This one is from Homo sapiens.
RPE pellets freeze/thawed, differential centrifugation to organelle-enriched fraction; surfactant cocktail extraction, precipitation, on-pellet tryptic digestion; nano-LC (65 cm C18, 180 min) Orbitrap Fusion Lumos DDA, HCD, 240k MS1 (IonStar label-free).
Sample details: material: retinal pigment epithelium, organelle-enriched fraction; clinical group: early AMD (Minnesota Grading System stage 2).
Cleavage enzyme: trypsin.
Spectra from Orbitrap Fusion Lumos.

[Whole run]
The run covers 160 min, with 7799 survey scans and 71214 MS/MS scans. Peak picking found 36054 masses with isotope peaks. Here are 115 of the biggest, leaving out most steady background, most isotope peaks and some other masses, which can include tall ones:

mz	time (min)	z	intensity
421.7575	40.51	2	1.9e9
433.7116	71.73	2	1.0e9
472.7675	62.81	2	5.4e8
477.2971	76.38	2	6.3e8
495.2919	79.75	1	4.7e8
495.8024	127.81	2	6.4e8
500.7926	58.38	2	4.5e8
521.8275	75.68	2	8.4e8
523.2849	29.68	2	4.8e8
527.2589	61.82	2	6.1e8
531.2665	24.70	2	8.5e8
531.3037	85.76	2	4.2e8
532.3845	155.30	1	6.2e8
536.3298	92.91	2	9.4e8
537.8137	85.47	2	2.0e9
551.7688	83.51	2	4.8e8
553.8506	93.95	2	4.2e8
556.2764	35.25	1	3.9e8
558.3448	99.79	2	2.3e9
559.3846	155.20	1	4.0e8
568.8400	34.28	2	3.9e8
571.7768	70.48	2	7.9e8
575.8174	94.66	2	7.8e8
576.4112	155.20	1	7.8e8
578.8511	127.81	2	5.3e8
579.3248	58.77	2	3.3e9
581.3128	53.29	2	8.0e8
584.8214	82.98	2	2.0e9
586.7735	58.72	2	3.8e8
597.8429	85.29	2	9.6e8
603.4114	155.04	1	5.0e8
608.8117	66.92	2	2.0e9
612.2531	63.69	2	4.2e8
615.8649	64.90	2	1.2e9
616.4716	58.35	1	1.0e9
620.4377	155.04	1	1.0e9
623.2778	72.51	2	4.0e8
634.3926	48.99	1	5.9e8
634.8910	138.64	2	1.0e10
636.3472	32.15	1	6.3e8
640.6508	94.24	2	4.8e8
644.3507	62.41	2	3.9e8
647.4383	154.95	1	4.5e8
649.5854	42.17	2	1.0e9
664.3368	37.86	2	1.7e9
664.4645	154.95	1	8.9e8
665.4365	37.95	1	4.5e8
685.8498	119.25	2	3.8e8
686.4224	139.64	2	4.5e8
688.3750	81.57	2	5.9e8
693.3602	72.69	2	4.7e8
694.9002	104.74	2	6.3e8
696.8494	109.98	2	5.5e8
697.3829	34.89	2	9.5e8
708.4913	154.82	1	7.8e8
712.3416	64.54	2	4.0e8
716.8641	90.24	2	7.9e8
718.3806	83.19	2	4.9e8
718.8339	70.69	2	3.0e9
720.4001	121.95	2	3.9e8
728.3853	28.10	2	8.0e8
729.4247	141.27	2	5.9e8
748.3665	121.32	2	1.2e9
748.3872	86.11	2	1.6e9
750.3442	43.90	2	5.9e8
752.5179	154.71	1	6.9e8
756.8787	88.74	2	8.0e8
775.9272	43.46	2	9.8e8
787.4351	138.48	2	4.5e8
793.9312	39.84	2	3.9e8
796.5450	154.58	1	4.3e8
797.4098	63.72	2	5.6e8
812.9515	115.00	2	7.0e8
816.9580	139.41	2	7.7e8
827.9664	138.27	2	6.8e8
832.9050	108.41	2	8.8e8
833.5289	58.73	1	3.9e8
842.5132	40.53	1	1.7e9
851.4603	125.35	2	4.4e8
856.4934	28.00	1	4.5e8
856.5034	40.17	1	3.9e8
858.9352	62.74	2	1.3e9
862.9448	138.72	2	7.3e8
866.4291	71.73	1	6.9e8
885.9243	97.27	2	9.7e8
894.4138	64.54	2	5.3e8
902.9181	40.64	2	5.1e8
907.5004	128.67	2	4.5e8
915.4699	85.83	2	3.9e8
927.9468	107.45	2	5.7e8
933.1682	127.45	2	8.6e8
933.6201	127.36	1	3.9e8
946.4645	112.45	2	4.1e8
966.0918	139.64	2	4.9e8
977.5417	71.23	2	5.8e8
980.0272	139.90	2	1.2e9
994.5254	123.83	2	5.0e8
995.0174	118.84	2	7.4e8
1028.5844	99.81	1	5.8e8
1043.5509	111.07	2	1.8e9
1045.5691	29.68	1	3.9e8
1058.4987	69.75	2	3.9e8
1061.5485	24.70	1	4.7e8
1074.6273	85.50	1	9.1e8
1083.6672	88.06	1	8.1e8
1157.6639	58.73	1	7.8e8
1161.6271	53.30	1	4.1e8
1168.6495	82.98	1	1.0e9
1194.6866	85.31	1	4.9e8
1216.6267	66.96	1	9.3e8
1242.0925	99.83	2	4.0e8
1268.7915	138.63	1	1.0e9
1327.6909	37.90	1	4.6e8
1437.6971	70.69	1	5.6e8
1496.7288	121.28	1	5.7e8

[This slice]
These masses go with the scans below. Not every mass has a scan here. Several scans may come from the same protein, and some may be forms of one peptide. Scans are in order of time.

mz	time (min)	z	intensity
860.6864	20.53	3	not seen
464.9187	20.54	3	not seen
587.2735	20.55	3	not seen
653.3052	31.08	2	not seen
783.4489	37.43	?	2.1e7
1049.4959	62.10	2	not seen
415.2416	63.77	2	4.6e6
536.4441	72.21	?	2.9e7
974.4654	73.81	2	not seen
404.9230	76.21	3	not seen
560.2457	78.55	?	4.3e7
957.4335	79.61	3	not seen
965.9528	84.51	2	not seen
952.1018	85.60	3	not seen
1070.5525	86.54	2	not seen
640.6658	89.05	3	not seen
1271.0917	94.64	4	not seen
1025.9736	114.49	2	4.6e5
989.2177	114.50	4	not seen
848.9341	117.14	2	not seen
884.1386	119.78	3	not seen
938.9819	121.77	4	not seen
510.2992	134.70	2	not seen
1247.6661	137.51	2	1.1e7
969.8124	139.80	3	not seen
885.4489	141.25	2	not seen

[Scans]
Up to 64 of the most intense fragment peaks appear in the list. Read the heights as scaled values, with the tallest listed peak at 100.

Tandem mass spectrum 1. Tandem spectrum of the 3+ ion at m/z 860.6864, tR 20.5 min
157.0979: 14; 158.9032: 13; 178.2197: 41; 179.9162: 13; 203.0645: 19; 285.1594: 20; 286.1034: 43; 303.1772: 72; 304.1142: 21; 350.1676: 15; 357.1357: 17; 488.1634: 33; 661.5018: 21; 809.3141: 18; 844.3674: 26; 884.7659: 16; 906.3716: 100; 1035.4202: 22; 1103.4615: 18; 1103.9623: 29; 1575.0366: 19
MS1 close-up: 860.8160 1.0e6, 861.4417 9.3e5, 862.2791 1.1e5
Peak annotations: 906.3716 = y(8), 303.1772 = y(2), 286.1034 = b(3)-H2O, 1103.9623 = y(22) 2+ iso1, 1035.4202 = y(9), 304.1142 = b(3), 203.0645 = b(2), 1103.4615 = y(22) 2+, 809.3141 = y(7), 357.1357 = b(4)-H2O
Suggested sequence: SDTATGGESAGHATSSQEPSGC(+57.02)SDQR (0.90)
Protein: UBX domain-containing protein 4 (UBXN4, Q92575)

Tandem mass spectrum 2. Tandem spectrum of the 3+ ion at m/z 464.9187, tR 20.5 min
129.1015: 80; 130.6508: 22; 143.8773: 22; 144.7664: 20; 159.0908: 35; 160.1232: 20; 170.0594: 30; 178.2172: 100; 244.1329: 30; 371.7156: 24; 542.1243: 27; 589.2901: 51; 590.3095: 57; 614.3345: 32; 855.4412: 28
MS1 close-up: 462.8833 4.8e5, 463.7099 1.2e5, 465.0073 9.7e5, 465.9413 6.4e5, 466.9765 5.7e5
Peak annotations: 590.3095 = y(12) 2+, 244.1329 = y(5) 2+, 855.4412 = y(9)
Suggested sequence: GRPARPSPSPTGGR (0.60); alternatively anything else (0.40)
Protein: Centrosomal protein CCDC61 (CCDC61, Q9Y6R9), if the peptide is right

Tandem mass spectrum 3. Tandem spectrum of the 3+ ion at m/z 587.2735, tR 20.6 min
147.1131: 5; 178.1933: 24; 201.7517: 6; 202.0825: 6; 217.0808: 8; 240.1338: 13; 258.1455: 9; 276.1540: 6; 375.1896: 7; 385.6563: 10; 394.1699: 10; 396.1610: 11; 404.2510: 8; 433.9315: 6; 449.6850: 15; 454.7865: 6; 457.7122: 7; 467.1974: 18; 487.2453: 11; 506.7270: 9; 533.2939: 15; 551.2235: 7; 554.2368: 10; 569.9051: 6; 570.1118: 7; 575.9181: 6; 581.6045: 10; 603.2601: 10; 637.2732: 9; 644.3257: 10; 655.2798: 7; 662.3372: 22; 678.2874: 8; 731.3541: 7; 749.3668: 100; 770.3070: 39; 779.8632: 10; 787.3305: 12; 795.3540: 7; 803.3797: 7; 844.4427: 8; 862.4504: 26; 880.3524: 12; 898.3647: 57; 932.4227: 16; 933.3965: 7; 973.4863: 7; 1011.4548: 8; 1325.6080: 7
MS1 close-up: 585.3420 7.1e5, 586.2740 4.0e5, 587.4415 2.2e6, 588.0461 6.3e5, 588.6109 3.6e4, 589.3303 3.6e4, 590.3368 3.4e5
Peak annotations: 749.3668 = y(6), 898.3647 = b(9), 770.3070 = b(8), 862.4504 = y(7), 662.3372 = y(5), 467.1974 = b(5), 533.2939 = y(4), 449.6850 = b(9) 2+, 880.3524 = b(9)-H2O, 487.2453 = y(8)-NH3 2+, 396.1610 = b(4), 644.3257 = y(5)-H2O, 385.6563 = b(8) 2+, 581.6045 = precursor-NH3 3+, 554.2368 = b(6), 779.8632 = y(14) 2+, 637.2732 = b(7)-H2O, 258.1455 = y(2)-H2O, 844.4427 = y(7)-H2O, 1011.4548 = b(10), 404.2510 = y(3), 217.0808 = int(TD), 973.4863 = y(8)-NH3, 655.2798 = b(7), 731.3541 = y(6)-H2O, 375.1896 = y(6) 2+, 202.0825 = b(2), 276.1540 = y(2), 147.1131 = y(1)
Suggested sequence: SNGHASTDQLSEEKEK (0.99)
Protein: Ras-related protein Rab-27A (RAB27A, P51159)

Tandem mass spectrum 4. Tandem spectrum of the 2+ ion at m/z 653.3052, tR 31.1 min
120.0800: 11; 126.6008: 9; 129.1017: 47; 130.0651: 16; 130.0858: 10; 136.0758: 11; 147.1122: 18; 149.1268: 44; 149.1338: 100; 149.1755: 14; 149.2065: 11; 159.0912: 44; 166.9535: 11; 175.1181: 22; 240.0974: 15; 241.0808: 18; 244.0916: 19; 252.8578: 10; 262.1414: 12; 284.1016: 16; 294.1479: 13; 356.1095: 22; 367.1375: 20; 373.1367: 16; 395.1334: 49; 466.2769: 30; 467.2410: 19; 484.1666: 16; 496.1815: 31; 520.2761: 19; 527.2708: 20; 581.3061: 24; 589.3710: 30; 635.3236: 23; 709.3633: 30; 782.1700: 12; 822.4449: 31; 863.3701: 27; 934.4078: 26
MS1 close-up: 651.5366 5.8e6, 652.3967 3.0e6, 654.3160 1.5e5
Peak annotations: 129.1017 = y(1)-H2O, 822.4449 = y(6), 709.3633 = y(5), 466.2769 = y(3), 581.3061 = y(4), 356.1095 = b(3), 467.2410 = y(7)-NH3 2+, 147.1122 = y(1), 241.0808 = b(2), 373.1367 = int(EDQ), 484.1666 = b(4), 136.0758 = Y immonium, 130.0858 = y(1)-NH3
Suggested sequence: (-17.03)-QEDQLQDYRK (0.99)
Protein: Protein GOLM2 (GOLM2, Q6P4E1)

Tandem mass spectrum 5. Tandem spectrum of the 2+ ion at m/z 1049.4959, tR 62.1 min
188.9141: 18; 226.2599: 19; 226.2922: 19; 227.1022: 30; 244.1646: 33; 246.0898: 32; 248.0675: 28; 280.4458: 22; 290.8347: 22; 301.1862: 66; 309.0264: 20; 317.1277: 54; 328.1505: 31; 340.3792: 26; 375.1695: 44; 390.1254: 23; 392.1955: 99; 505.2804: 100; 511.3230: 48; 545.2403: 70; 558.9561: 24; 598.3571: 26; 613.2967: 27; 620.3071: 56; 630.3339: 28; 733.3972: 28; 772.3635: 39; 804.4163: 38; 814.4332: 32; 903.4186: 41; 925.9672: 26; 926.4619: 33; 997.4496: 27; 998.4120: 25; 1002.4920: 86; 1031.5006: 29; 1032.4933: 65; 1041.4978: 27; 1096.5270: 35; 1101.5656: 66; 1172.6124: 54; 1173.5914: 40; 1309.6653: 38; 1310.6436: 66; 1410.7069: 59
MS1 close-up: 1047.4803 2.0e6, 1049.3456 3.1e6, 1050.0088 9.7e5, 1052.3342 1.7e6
Peak annotations: 1002.4920 = y(10), 1101.5656 = y(11), 301.1862 = y(3), 1410.7069 = y(14), 1172.6124 = y(12), 317.1277 = a(3), 511.3230 = y(5), 375.1695 = int(VGMS), 1309.6653 = y(13), 804.4163 = y(16)-NH3 2+, 1096.5270 = b(10), 926.4619 = y(18) 2+ iso1, 244.1646 = y(2), 814.4332 = y(8), 328.1505 = int(PET), 248.0675 = b(2), 997.4496 = b(9), 598.3571 = y(6), 925.9672 = y(18) 2+
Suggested sequence: SC(+57.02)PETLTHAVGMSESPIGPK (0.99)
Protein: Tensin-3 (TNS3, Q68CZ2)

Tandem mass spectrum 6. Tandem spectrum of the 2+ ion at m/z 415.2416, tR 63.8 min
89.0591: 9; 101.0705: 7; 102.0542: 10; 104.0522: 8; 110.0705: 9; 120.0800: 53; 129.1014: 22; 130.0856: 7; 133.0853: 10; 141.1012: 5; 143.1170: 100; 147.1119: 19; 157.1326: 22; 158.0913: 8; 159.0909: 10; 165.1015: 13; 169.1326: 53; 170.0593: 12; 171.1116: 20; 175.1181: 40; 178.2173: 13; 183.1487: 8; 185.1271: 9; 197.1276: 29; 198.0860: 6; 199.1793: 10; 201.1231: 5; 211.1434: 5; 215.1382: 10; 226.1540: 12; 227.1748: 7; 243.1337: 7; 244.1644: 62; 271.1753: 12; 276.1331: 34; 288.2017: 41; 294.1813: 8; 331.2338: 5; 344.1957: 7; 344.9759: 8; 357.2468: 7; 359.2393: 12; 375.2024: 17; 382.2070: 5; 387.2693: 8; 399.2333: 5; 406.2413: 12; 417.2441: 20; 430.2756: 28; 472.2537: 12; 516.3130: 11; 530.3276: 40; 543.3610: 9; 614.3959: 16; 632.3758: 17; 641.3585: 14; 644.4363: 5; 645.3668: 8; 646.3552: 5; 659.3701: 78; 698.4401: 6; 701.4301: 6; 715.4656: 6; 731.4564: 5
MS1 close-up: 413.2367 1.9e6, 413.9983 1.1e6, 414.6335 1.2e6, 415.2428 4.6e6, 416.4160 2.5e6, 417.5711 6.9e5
Peak annotations: 143.1170 = a(2), 659.3701 = y(5), 288.2017 = y(2), 530.3276 = y(4), 175.1181 = y(1), 417.2441 = y(3), 171.1116 = b(2), 641.3585 = y(5)-H2O, 271.1753 = y(2)-NH3, 102.0542 = E immonium, 158.0913 = y(1)-NH3, 399.2333 = y(3)-H2O
Suggested sequence: GLELELR (0.95)
Protein: Centrosomal protein CCDC61 (CCDC61, Q9Y6R9)

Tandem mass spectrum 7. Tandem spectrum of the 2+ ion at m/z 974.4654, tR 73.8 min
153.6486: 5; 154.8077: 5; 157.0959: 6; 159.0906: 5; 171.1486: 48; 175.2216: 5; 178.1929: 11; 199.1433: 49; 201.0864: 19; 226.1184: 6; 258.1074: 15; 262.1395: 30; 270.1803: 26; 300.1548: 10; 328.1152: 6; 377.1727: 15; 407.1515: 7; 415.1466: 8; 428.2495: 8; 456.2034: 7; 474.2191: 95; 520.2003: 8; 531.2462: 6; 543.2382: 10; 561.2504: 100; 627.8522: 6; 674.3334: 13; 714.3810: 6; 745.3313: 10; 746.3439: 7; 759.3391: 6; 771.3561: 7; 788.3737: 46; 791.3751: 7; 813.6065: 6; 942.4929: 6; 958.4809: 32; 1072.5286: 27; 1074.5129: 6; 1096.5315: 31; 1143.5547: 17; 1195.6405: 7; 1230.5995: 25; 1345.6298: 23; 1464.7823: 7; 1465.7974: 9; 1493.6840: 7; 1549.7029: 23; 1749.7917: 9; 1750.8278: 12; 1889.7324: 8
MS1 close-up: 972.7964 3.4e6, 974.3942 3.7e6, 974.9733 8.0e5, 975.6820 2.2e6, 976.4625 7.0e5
Peak annotations: 561.2504 = y(5), 474.2191 = y(4), 199.1433 = b(2), 171.1486 = a(2), 788.3737 = y(7), 958.4809 = y(9), 262.1395 = y(2), 1072.5286 = y(10), 270.1803 = b(3), 1230.5995 = y(12), 1345.6298 = y(13), 1549.7029 = y(15), 201.0864 = int(AE), 1143.5547 = y(11), 258.1074 = int(AEG), 674.3334 = y(6), 543.2382 = y(5)-H2O, 300.1548 = int(VAE), 1749.7917 = y(17), 428.2495 = int(INIS), 415.1466 = int(SPDD), 771.3561 = y(7)-NH3, 456.2034 = y(4)-H2O, 328.1152 = int(PDD)
Suggested sequence: VVAEGFDSANGINISPDDK (0.99)
Protein: Serum paraoxonase/arylesterase 2 (PON2, Q15165)

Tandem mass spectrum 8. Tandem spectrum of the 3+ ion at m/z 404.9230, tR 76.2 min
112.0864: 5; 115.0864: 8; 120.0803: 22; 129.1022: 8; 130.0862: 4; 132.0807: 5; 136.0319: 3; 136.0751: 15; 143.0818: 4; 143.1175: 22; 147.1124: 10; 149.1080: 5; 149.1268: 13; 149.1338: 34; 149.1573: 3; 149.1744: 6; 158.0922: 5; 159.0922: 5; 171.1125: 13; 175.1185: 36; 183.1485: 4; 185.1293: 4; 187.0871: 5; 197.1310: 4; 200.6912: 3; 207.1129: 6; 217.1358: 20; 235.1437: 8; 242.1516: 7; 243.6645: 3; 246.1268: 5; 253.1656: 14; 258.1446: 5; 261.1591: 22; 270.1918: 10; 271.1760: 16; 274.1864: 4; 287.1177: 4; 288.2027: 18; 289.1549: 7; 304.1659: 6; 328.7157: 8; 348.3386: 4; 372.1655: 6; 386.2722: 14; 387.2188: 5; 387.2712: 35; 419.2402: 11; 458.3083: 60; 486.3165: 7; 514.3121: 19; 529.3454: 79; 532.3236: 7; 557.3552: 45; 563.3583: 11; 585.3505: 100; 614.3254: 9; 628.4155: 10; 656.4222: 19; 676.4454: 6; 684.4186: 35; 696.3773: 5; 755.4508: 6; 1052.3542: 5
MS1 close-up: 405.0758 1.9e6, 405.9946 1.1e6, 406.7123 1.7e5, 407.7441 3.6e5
Peak annotations: 585.3505 = b(5), 529.3454 = y(5), 458.3083 = y(4), 557.3552 = a(5), 175.1185 = y(1), 387.2712 = y(3), 684.4186 = b(6), 143.1175 = int(AV-CO), 120.0803 = F immonium, 514.3121 = b(4), 656.4222 = a(6), 288.2027 = y(2), 271.1760 = y(2)-NH3, 253.1656 = b(2)-NH3, 171.1125 = int(AV), 270.1918 = b(2), 628.4155 = y(6), 115.0864 = int(AA-CO), 242.1516 = int(AVA), 486.3165 = a(4), 755.4508 = b(7), 158.0922 = y(1)-NH3, 112.0864 = R-NH3 immonium, 143.0818 = int(AA)
Suggested sequence: IRPFAVAAVLR (0.99)
Protein: Phenylalanine--tRNA ligase beta subunit (FARSB, Q9NSD9)

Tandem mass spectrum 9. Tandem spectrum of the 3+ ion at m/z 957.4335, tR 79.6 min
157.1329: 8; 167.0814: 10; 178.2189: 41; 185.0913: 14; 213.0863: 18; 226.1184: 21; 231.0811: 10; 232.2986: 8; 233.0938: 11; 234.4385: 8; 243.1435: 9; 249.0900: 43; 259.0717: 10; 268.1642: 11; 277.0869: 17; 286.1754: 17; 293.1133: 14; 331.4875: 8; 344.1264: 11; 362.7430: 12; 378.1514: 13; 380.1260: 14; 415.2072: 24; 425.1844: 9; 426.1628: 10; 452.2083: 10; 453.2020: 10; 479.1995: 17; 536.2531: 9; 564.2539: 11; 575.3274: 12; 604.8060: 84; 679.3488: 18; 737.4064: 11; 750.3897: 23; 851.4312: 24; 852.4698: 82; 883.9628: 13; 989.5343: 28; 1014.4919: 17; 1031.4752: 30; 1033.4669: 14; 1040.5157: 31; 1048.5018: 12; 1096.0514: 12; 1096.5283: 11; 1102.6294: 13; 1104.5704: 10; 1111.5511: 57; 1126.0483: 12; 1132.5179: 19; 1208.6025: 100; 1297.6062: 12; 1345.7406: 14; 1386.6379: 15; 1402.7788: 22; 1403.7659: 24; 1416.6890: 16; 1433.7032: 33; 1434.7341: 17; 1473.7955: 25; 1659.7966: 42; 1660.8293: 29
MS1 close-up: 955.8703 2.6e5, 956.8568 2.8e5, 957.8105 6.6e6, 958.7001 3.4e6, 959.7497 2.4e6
Peak annotations: 1208.6025 = y(11), 604.8060 = y(11) 2+, 1111.5511 = y(10), 249.0900 = a(2), 1659.7966 = y(15), 1433.7032 = y(13), 851.4312 = y(8), 750.3897 = y(7), 213.0863 = b(2)-CH4SO, 679.3488 = y(6), 277.0869 = b(2), 1014.4919 = y(9), 1416.6890 = y(13)-NH3, 1126.0483 = y(19) 2+, 1297.6062 = y(22) 2+, 344.1264 = int(PDM), 259.0717 = b(2)-H2O
Suggested sequence: M(+15.99)EPDMYWNKPEPQPPYTAASAQFR (0.90)
Protein: Bestrophin-1 (BEST1, O76090)

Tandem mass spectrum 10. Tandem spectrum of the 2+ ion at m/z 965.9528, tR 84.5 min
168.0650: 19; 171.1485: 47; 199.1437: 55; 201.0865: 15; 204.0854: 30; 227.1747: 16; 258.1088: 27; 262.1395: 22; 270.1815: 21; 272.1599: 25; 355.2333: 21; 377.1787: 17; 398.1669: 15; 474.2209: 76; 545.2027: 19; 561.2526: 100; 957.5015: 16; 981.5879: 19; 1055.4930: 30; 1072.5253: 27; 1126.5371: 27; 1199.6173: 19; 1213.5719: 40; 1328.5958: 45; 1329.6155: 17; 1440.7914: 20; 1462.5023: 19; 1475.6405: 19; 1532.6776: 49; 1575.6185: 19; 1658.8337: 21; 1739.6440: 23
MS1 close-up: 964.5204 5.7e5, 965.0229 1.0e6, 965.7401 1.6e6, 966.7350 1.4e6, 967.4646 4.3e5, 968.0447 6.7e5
Peak annotations: 561.2526 = y(5), 474.2209 = y(4), 199.1437 = b(2), 1532.6776 = y(15), 171.1485 = a(2), 1328.5958 = y(13), 1213.5719 = y(12), 1055.4930 = y(10), 1126.5371 = y(11), 258.1088 = int(AEG), 262.1395 = y(2), 270.1815 = b(3), 201.0865 = int(AE)
Suggested sequence: VVAEGFDSAN(-17.03)GINISPDDK (0.35); alternatively VVAEGFDSANGIN(-17.03)ISPDDK (0.35); alternatively anything else (0.30)
The peaks do not settle the modification site.
Protein: Serum paraoxonase/arylesterase 2 (PON2, Q15165), if the peptide is right

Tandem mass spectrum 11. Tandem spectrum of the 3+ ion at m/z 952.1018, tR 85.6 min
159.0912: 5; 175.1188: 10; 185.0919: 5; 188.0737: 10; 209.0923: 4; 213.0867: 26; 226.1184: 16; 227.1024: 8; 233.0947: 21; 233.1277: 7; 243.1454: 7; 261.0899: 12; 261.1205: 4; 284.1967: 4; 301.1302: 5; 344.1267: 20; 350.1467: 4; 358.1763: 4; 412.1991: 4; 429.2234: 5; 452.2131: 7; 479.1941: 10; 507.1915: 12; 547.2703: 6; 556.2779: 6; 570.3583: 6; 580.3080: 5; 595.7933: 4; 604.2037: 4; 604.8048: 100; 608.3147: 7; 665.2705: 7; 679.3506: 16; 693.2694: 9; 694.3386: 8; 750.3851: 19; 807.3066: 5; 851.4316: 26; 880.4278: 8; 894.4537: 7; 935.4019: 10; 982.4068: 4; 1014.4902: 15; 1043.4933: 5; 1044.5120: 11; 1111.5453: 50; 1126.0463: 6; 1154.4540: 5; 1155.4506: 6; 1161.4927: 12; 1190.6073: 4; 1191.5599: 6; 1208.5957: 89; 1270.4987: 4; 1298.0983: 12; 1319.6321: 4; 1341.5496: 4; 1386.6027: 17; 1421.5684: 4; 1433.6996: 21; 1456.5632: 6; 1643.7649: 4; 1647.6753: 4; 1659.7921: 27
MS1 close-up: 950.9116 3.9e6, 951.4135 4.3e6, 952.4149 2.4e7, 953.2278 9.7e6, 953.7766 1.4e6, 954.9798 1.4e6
Compared with scan 9, the neutral mass is about 16.00 Da lighter. Recurring here: that scan's y(8), y(9), y(10), y(11), y(11) 2+, y(13), y(15) and y(19) 2+. Shifted by that mass: that scan's b(2) to 261.0899.
Peak annotations: 604.8048 = y(11) 2+, 1208.5957 = y(11), 1111.5453 = y(10), 1659.7921 = y(15), 851.4316 = y(8), 213.0867 = int(PD), 1433.6996 = y(13), 233.0947 = a(2), 344.1267 = int(PDM), 750.3851 = y(7), 226.1184 = int(PQ), 679.3506 = y(6), 1014.4902 = y(9), 507.1915 = int(PDMY), 261.0899 = b(2), 1044.5120 = y(18) 2+, 175.1188 = y(1), 693.2694 = int(PDMYW), 227.1024 = int(EP), 608.3147 = y(5), 233.1277 = int(PY-CO), 243.1454 = int(NK), 452.2131 = int(PEPQ), 894.4537 = y(16) 2+, 1191.5599 = y(20) 2+, 556.2779 = y(10) 2+, 547.2703 = y(10)-H2O 2+, 1126.0463 = y(19) 2+, 429.2234 = int(WNK), 185.0919 = int(PD-CO), 807.3066 = int(PDMYWN), 159.0912 = W immonium, 301.1302 = int(WN), 358.1763 = int(PPY), 1319.6321 = y(12)-NH3, 1190.6073 = y(11)-H2O, 1421.5684 = b(11), 261.1205 = int(PY), 595.7933 = y(11)-H2O 2+, 350.1467 = int(YW), 604.2037 = b(5), 209.0923 = int(EP-H2O)
Suggested sequence: MEPDMYWNKPEPQPPYTAASAQFR (0.99)
Protein: Bestrophin-1 (BEST1, O76090)

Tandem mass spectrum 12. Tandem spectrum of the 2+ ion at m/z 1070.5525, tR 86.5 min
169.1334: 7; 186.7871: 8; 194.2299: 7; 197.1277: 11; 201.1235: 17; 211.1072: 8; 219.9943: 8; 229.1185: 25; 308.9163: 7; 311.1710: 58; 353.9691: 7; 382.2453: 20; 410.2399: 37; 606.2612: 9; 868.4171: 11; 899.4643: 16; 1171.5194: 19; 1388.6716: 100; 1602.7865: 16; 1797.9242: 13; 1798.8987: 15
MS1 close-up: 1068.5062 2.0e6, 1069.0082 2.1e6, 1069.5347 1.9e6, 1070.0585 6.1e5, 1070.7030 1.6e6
Peak annotations: -
Suggested sequence: none found

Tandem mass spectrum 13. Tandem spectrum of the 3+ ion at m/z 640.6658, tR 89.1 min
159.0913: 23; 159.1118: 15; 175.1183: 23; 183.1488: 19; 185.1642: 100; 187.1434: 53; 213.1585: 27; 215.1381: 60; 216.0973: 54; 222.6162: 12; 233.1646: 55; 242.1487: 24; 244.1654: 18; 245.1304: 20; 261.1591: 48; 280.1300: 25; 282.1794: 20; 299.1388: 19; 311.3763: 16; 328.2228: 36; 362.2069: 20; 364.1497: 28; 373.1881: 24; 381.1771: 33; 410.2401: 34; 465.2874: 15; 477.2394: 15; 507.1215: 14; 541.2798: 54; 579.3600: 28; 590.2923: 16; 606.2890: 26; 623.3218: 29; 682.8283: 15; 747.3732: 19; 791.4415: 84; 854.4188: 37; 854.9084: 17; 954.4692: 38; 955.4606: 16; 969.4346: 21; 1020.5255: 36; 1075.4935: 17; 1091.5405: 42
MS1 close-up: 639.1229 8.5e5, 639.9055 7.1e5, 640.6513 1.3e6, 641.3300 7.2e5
Peak annotations: 185.1642 = a(2), 791.4415 = y(6), 1091.5405 = y(9), 854.4188 = y(14) 2+, 1020.5255 = y(8), 579.3600 = y(4), 213.1585 = b(2), 175.1183 = y(1), 159.0913 = W immonium, 682.8283 = y(11) 2+
Suggested sequence: LVTLESWANDPDYLKR (0.90)
Protein: RING finger and SPRY domain-containing protein 1 (RSPRY1, Q96DX4)

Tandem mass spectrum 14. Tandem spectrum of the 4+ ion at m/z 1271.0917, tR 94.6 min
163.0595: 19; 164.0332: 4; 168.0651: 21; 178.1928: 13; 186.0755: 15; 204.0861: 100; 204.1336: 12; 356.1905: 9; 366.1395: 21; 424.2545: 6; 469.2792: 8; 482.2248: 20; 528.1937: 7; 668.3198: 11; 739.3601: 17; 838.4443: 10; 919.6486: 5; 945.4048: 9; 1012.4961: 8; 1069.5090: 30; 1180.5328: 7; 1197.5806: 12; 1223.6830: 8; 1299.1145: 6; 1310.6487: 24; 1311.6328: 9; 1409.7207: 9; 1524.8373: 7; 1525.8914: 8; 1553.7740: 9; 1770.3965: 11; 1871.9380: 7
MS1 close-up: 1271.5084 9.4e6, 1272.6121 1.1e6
Peak annotations: 204.0861 = HexNAc, 1069.5090 = y(11), 1310.6487 = y(13), 366.1395 = HexHexNAc, 168.0651 = HexNAc-2H2O, 482.2248 = y(4), 739.3601 = y(7), 186.0755 = HexNAc-H2O, 204.1336 = y(2), 1197.5806 = y(12), 668.3198 = y(6), 1770.3965 = Y0 2+, 838.4443 = y(8), 1553.7740 = y(16), 356.1905 = b(3), 1409.7207 = y(14), 469.2792 = b(4), 1012.4961 = y(10), 1223.6830 = b(11), 1180.5328 = y(12)-NH3, 1871.9380 = Y1 2+, 1524.8373 = b(14), 528.1937 = Hex2HexNAc, 1299.1145 = y(26)-NH3 2+
Suggested sequence: IQNILSEKPTVTTVYANN(+1540.53)GSVLQGSSVASVYDGK with an M+1 precursor (0.90)
Protein: Serum paraoxonase/arylesterase 2 (PON2, Q15165)

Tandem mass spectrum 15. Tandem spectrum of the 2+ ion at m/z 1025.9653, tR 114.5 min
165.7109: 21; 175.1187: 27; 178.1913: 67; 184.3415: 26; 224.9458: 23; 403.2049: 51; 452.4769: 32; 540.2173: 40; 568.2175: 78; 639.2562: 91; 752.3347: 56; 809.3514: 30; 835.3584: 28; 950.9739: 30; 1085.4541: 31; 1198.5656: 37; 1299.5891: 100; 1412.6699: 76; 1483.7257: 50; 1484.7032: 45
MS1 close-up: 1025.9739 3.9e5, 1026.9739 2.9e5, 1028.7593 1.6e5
Peak annotations: 1299.5891 = y(11), 639.2562 = b(6), 568.2175 = b(5), 1412.6699 = y(12), 752.3347 = b(7), 403.2049 = y(4), 1483.7257 = y(13), 1198.5656 = y(10), 1085.4541 = y(9), 809.3514 = y(7), 175.1187 = y(1)
Suggested sequence: C(+39.99)SLSHAITLEFYQDGNGR (0.35); alternatively anything else (0.65)
Protein: BOS complex subunit NOMO2 (NOMO2, Q5JPE7) (or a close relative), if the peptide is right

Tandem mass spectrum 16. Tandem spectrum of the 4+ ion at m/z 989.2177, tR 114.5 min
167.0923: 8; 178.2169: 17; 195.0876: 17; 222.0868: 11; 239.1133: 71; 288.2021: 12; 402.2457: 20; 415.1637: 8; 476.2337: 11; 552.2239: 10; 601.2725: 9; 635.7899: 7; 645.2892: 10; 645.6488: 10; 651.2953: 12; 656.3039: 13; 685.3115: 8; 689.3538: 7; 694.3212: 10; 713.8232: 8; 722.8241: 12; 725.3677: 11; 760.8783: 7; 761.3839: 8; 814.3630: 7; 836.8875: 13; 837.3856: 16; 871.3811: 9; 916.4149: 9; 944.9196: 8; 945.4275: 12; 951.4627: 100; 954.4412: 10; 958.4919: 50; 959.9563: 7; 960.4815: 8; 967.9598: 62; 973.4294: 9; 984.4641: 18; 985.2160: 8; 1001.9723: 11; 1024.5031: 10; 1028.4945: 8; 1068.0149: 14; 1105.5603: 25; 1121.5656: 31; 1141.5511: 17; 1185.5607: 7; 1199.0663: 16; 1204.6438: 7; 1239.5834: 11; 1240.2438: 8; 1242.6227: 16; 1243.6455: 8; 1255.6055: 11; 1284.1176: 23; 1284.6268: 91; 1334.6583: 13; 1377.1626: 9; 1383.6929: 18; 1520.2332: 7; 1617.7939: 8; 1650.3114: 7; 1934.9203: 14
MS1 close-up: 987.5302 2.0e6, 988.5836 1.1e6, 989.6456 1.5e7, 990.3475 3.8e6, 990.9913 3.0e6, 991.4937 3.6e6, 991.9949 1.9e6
Peak annotations: 951.4627 = y(8), 1284.6268 = y(11), 239.1133 = b(2), 967.9598 = y(17) 2+, 1121.5656 = y(10), 1284.1176 = y(23) 2+, 402.2457 = y(3), 1383.6929 = y(12), 1141.5511 = y(20) 2+, 1199.0663 = y(21) 2+, 837.3856 = y(7)-NH3, 1934.9203 = y(17), 1068.0149 = y(19) 2+, 656.3039 = b(6), 836.8875 = b(16) 2+, 945.4275 = b(18)-NH3 2+, 722.8241 = b(14) 2+, 288.2021 = y(2), 1255.6055 = y(22) 2+, 1001.9723 = b(19)-NH3 2+, 725.3677 = y(6), 476.2337 = y(8) 2+, 1024.5031 = y(18) 2+, 694.3212 = b(13) 2+, 645.6488 = y(17) 3+, 552.2239 = int(PGMEH), 1377.1626 = y(25) 2+, 973.4294 = b(9), 916.4149 = b(8), 601.2725 = b(11) 2+, 685.3115 = b(13)-H2O 2+, 713.8232 = b(14)-H2O 2+, 415.1637 = int(PGME), 944.9196 = b(18)-H2O 2+, 761.3839 = y(13) 2+ iso1, 760.8783 = y(13) 2+
Suggested sequence: THSDSKPYGPMSVGLDFSLPGMEHVYGIPEHADNLR (0.99)
Protein: Neutral alpha-glucosidase AB (GANAB, Q14697)
Probable second peptide in the scan: DLLNRVDSDTLC(+57.02)TEEVFPTAGAGTDLR, charge 3, m/z 989.14; its peaks: 689.3538 = y(7), 958.4919 = y(10), 1028.4945 = b(9), 1105.5603 = y(11), 1242.6227 = b(11)

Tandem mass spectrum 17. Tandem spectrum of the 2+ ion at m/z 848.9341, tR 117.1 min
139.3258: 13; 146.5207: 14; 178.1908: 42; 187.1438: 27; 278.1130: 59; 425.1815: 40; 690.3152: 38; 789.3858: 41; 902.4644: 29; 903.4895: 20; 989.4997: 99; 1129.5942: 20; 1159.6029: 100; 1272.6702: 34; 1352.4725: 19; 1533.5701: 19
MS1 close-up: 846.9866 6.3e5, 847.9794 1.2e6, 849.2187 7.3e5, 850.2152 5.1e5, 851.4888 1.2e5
Peak annotations: 1159.6029 = y(11), 989.4997 = y(9), 278.1130 = b(2), 789.3858 = y(7), 425.1815 = b(3), 690.3152 = y(6), 902.4644 = y(8)
Suggested sequence: YNFLGISIVGQSNER (0.99)
Protein: Segment polarity protein dishevelled homolog DVL-2 (DVL2, O14641) (or a close relative)

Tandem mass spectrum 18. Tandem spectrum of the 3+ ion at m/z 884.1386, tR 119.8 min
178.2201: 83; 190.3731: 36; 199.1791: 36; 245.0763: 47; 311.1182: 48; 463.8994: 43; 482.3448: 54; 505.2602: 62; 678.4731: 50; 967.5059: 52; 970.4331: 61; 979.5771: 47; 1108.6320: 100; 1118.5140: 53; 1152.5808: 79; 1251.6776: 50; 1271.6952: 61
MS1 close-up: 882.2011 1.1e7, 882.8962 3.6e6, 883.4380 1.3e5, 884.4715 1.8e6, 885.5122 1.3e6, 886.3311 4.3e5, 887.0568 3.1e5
Peak annotations: 1108.6320 = b(10), 1152.5808 = y(11), 505.2602 = y(5), 1271.6952 = b(11), 482.3448 = b(4), 967.5059 = y(9), 1251.6776 = y(12), 678.4731 = b(6), 979.5771 = b(9), 245.0763 = int(DE)
Suggested sequence: RVILPVSVDEYQVGQLYSVAEASK (0.90)
Protein: Phosphatidylinositol transfer protein alpha isoform (PITPNA, Q00169)

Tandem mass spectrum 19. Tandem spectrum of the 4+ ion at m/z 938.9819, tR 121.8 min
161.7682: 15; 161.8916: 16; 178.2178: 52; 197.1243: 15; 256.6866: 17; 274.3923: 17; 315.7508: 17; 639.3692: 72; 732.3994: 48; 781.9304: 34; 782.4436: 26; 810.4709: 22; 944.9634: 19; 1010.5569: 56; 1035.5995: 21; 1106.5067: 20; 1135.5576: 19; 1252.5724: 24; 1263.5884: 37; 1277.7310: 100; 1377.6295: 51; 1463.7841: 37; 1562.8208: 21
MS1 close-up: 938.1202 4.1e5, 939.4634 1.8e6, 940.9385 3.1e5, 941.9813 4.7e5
Peak annotations: 1277.7310 = y(12), 639.3692 = y(12) 2+, 1377.6295 = b(12), 732.3994 = y(14) 2+, 1263.5884 = b(10), 1463.7841 = y(14), 781.9304 = y(15) 2+
Suggested sequence: ILTVEDHYYEGGIGEAVSSAVVGEPGITVTHLAVNR (0.60); alternatively anything else (0.40)
Protein: Transketolase (TKT, P29401), if the peptide is right

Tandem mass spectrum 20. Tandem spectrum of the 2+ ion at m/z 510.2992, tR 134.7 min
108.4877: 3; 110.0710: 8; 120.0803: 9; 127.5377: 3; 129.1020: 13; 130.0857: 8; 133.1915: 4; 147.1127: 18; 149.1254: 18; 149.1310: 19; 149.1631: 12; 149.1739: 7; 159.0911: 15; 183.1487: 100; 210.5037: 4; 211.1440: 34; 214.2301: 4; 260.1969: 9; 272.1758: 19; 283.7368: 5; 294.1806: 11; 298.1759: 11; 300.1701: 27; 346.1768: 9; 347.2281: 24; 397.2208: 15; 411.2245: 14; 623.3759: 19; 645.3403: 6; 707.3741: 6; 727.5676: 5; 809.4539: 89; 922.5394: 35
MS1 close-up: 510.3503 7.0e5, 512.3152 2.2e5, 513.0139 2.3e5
Peak annotations: 183.1487 = a(2), 809.4539 = y(6), 922.5394 = y(7), 211.1440 = b(2), 300.1701 = int(LW), 347.2281 = y(3), 623.3759 = y(5), 272.1758 = int(LW-CO), 147.1127 = y(1), 159.0911 = W immonium, 397.2208 = b(3), 129.1020 = y(1)-H2O, 260.1969 = y(2), 130.0857 = y(1)-NH3
Suggested sequence: PLWIYSLK (0.99)
Protein: Volume-regulated anion channel subunit LRRC8A (LRRC8A, Q8IWT6)

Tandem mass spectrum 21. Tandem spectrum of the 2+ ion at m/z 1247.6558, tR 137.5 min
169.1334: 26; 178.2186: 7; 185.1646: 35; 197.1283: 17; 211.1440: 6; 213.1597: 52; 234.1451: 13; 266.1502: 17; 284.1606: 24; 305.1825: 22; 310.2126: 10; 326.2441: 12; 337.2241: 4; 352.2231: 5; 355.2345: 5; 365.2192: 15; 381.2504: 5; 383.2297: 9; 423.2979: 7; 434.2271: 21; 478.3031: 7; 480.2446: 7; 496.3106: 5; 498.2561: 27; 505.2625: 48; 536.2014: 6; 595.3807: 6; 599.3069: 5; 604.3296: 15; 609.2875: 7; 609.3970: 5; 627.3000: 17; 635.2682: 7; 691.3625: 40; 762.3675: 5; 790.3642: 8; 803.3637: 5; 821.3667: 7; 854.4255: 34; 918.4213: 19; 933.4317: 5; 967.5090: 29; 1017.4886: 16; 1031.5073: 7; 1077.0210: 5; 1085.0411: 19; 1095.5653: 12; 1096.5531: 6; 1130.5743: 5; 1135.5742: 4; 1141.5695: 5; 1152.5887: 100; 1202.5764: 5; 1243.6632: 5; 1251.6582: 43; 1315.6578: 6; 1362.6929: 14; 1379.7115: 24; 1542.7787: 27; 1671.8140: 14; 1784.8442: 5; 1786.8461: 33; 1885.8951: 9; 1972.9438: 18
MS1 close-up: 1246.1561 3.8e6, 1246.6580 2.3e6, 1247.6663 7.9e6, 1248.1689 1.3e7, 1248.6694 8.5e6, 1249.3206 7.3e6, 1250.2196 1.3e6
Compared with scan 18, the neutral mass is about 156.10 Da lighter. Recurring here: that scan's y(5), y(9), y(11) and y(12). Moved by the same mass: scan 18's b(4) to 326.2441 (b(3) here).
Peak annotations: 1152.5887 = y(11), 213.1597 = b(2), 505.2625 = y(5), 1251.6582 = y(12), 691.3625 = y(7), 185.1646 = a(2), 854.4255 = y(8), 1786.8461 = y(16), 967.5090 = y(9), 1542.7787 = y(14), 498.2561 = int(PVSVD), 169.1334 = int(PV-CO), 284.1606 = int(PVS), 1379.7115 = y(13), 305.1825 = y(3), 434.2271 = y(4), 1085.0411 = y(20) 2+, 1972.9438 = y(18), 197.1283 = int(PV), 627.3000 = int(PVSVDE), 266.1502 = int(PVS-H2O), 604.3296 = y(6), 1362.6929 = y(13)-NH3, 1671.8140 = y(15), 234.1451 = y(2), 1095.5653 = y(10), 326.2441 = b(3), 310.2126 = int(LPV), 383.2297 = int(PVSV), 423.2979 = b(4), 211.1440 = int(LP), 536.2014 = int(DEYQ), 1141.5695 = y(21) 2+, 609.3970 = b(6), 1243.6632 = b(11), 1135.5742 = y(11)-NH3
Suggested sequence: VILPVSVDEYQVGQLYSVAEASK (0.99)
Protein: Phosphatidylinositol transfer protein alpha isoform (PITPNA, Q00169)

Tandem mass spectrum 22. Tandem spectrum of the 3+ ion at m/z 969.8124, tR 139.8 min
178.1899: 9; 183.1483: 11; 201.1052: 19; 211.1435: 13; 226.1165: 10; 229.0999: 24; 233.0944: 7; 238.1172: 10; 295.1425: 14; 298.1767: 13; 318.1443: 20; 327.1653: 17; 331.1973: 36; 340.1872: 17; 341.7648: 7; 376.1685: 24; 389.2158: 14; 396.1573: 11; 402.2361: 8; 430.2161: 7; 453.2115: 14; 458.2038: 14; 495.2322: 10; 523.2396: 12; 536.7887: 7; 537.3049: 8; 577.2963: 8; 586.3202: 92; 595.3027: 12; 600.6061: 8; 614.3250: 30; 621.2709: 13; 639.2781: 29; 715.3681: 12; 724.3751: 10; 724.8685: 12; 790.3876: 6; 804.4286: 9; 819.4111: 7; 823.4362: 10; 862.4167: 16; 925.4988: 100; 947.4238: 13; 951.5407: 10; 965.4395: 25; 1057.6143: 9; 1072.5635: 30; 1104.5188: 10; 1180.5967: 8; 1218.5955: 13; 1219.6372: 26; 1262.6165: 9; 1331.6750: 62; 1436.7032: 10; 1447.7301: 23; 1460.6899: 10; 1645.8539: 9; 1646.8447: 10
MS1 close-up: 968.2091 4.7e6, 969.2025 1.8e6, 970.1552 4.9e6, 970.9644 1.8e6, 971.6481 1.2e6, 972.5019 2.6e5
Peak annotations: 925.4988 = y(9), 586.3202 = y(6), 331.1973 = y(3), 1072.5635 = y(10), 639.2781 = b(6), 1219.6372 = y(11), 965.4395 = b(9), 376.1685 = int(PMF), 229.0999 = int(PM), 1447.7301 = y(13), 318.1443 = b(3), 201.1052 = int(PM-CO), 340.1872 = int(PLE), 327.1653 = int(PQT), 295.1425 = int(FF), 298.1767 = int(PLS), 947.4238 = b(9)-H2O, 211.1435 = int(PL), 621.2709 = b(6)-H2O, 523.2396 = int(PMFF), 715.3681 = y(7), 183.1483 = int(PL-CO), 1646.8447 = y(15) iso1, 1460.6899 = b(14), 724.3751 = y(13) 2+, 1262.6165 = b(12), 1645.8539 = y(15), 402.2361 = y(4), 537.3049 = int(PQTPL), 536.7887 = y(10) 2+
Suggested sequence: PGYYSAPQTPLSPTPMFFPLEPSAPSK (0.90)
Protein: Bestrophin-1 (BEST1, O76090)

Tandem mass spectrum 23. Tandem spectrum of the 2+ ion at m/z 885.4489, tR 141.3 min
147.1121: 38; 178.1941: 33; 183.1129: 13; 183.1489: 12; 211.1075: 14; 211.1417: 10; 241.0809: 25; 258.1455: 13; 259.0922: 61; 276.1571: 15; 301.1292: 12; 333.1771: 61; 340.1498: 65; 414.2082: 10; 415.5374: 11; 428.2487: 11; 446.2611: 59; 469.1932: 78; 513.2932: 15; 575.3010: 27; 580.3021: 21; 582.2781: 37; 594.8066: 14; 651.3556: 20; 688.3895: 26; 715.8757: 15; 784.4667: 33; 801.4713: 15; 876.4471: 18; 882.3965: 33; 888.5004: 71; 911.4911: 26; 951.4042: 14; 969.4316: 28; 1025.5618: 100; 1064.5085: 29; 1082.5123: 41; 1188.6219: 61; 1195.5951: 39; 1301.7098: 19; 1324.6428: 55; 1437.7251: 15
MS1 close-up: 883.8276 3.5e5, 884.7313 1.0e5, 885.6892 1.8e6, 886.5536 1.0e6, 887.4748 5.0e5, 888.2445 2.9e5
Peak annotations: 1025.5618 = y(9), 469.1932 = b(4), 888.5004 = y(8), 340.1498 = b(3), 1188.6219 = y(10), 259.0922 = int(EE), 333.1771 = y(3), 446.2611 = y(4), 1324.6428 = b(11), 1082.5123 = b(9), 1195.5951 = b(10), 147.1121 = y(1), 582.2781 = b(5), 882.3965 = b(7), 1064.5085 = b(9)-H2O, 969.4316 = b(8), 575.3010 = y(5), 688.3895 = y(6), 241.0809 = int(EE-H2O), 651.3556 = y(11) 2+, 1301.7098 = y(11), 876.4471 = precursor-H2O 2+, 276.1571 = y(2), 715.8757 = y(12) 2+, 801.4713 = y(7), 1437.7251 = b(12), 211.1075 = b(2), 594.8066 = y(10) 2+, 183.1129 = a(2), 258.1455 = y(2)-H2O, 301.1292 = int(YH), 428.2487 = y(4)-H2O
Suggested sequence: (-17.03)-QVEELYHSLLELGEK (0.99)
Protein: Spectrin alpha chain, non-erythrocytic 1 (SPTAN1, Q13813)

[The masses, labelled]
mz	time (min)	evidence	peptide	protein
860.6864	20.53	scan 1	SDTATGGESAGHATSSQEPSGC(+57.02)SDQR	UBXN4
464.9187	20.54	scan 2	GRPARPSPSPTGGR (uncertain)	CCDC61, if the peptide is right
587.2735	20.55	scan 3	SNGHASTDQLSEEKEK	RAB27A
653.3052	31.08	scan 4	(-17.03)-QEDQLQDYRK	GOLM2
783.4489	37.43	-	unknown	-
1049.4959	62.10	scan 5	SC(+57.02)PETLTHAVGMSESPIGPK	TNS3
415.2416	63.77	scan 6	GLELELR	CCDC61
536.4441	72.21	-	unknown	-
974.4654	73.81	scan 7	VVAEGFDSANGINISPDDK	PON2
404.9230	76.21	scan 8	IRPFAVAAVLR	FARSB
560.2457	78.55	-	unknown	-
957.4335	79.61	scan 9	M(+15.99)EPDMYWNKPEPQPPYTAASAQFR	BEST1
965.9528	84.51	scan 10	VVAEGFDSAN(-17.03)GINISPDDK (only a guess)	PON2, if the peptide is right
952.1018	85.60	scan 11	MEPDMYWNKPEPQPPYTAASAQFR	BEST1
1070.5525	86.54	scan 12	unknown	-
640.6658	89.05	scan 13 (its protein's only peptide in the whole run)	LVTLESWANDPDYLKR	RSPRY1 (rests on one peptide)
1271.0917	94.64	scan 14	IQNILSEKPTVTTVYANN(+1540.53)GSVLQGSSVASVYDGK with an M+1 precursor	PON2
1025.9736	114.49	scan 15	C(+39.99)SLSHAITLEFYQDGNGR (only a guess)	NOMO2 (or a close relative), if the peptide is right
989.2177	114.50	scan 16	THSDSKPYGPMSVGLDFSLPGMEHVYGIPEHADNLR	GANAB
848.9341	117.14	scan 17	YNFLGISIVGQSNER	DVL2 (or a close relative)
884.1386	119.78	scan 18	RVILPVSVDEYQVGQLYSVAEASK	PITPNA
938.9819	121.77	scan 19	ILTVEDHYYEGGIGEAVSSAVVGEPGITVTHLAVNR (uncertain)	TKT, if the peptide is right
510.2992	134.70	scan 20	PLWIYSLK	LRRC8A
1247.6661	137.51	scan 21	VILPVSVDEYQVGQLYSVAEASK	PITPNA
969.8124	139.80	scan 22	PGYYSAPQTPLSPTPMFFPLEPSAPSK	BEST1
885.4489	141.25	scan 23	(-17.03)-QVEELYHSLLELGEK	SPTAN1

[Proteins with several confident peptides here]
- Scans 7 and 14: 2 peptides of Serum paraoxonase/arylesterase 2 (PON2, Q15165). These scans cover residues 214-232 and 306-339 of its 354 residues. Scan 10 may belong here too.
- Scans 9, 11 and 22: 2 peptides of Bestrophin-1 (BEST1, O76090). These scans cover residues 332-355 and 462-488 of its 585 residues.
- Scans 18 and 21: 2 peptides of Phosphatidylinositol transfer protein alpha isoform (PITPNA, Q00169). These scans cover residues 8-31 of its 270 residues.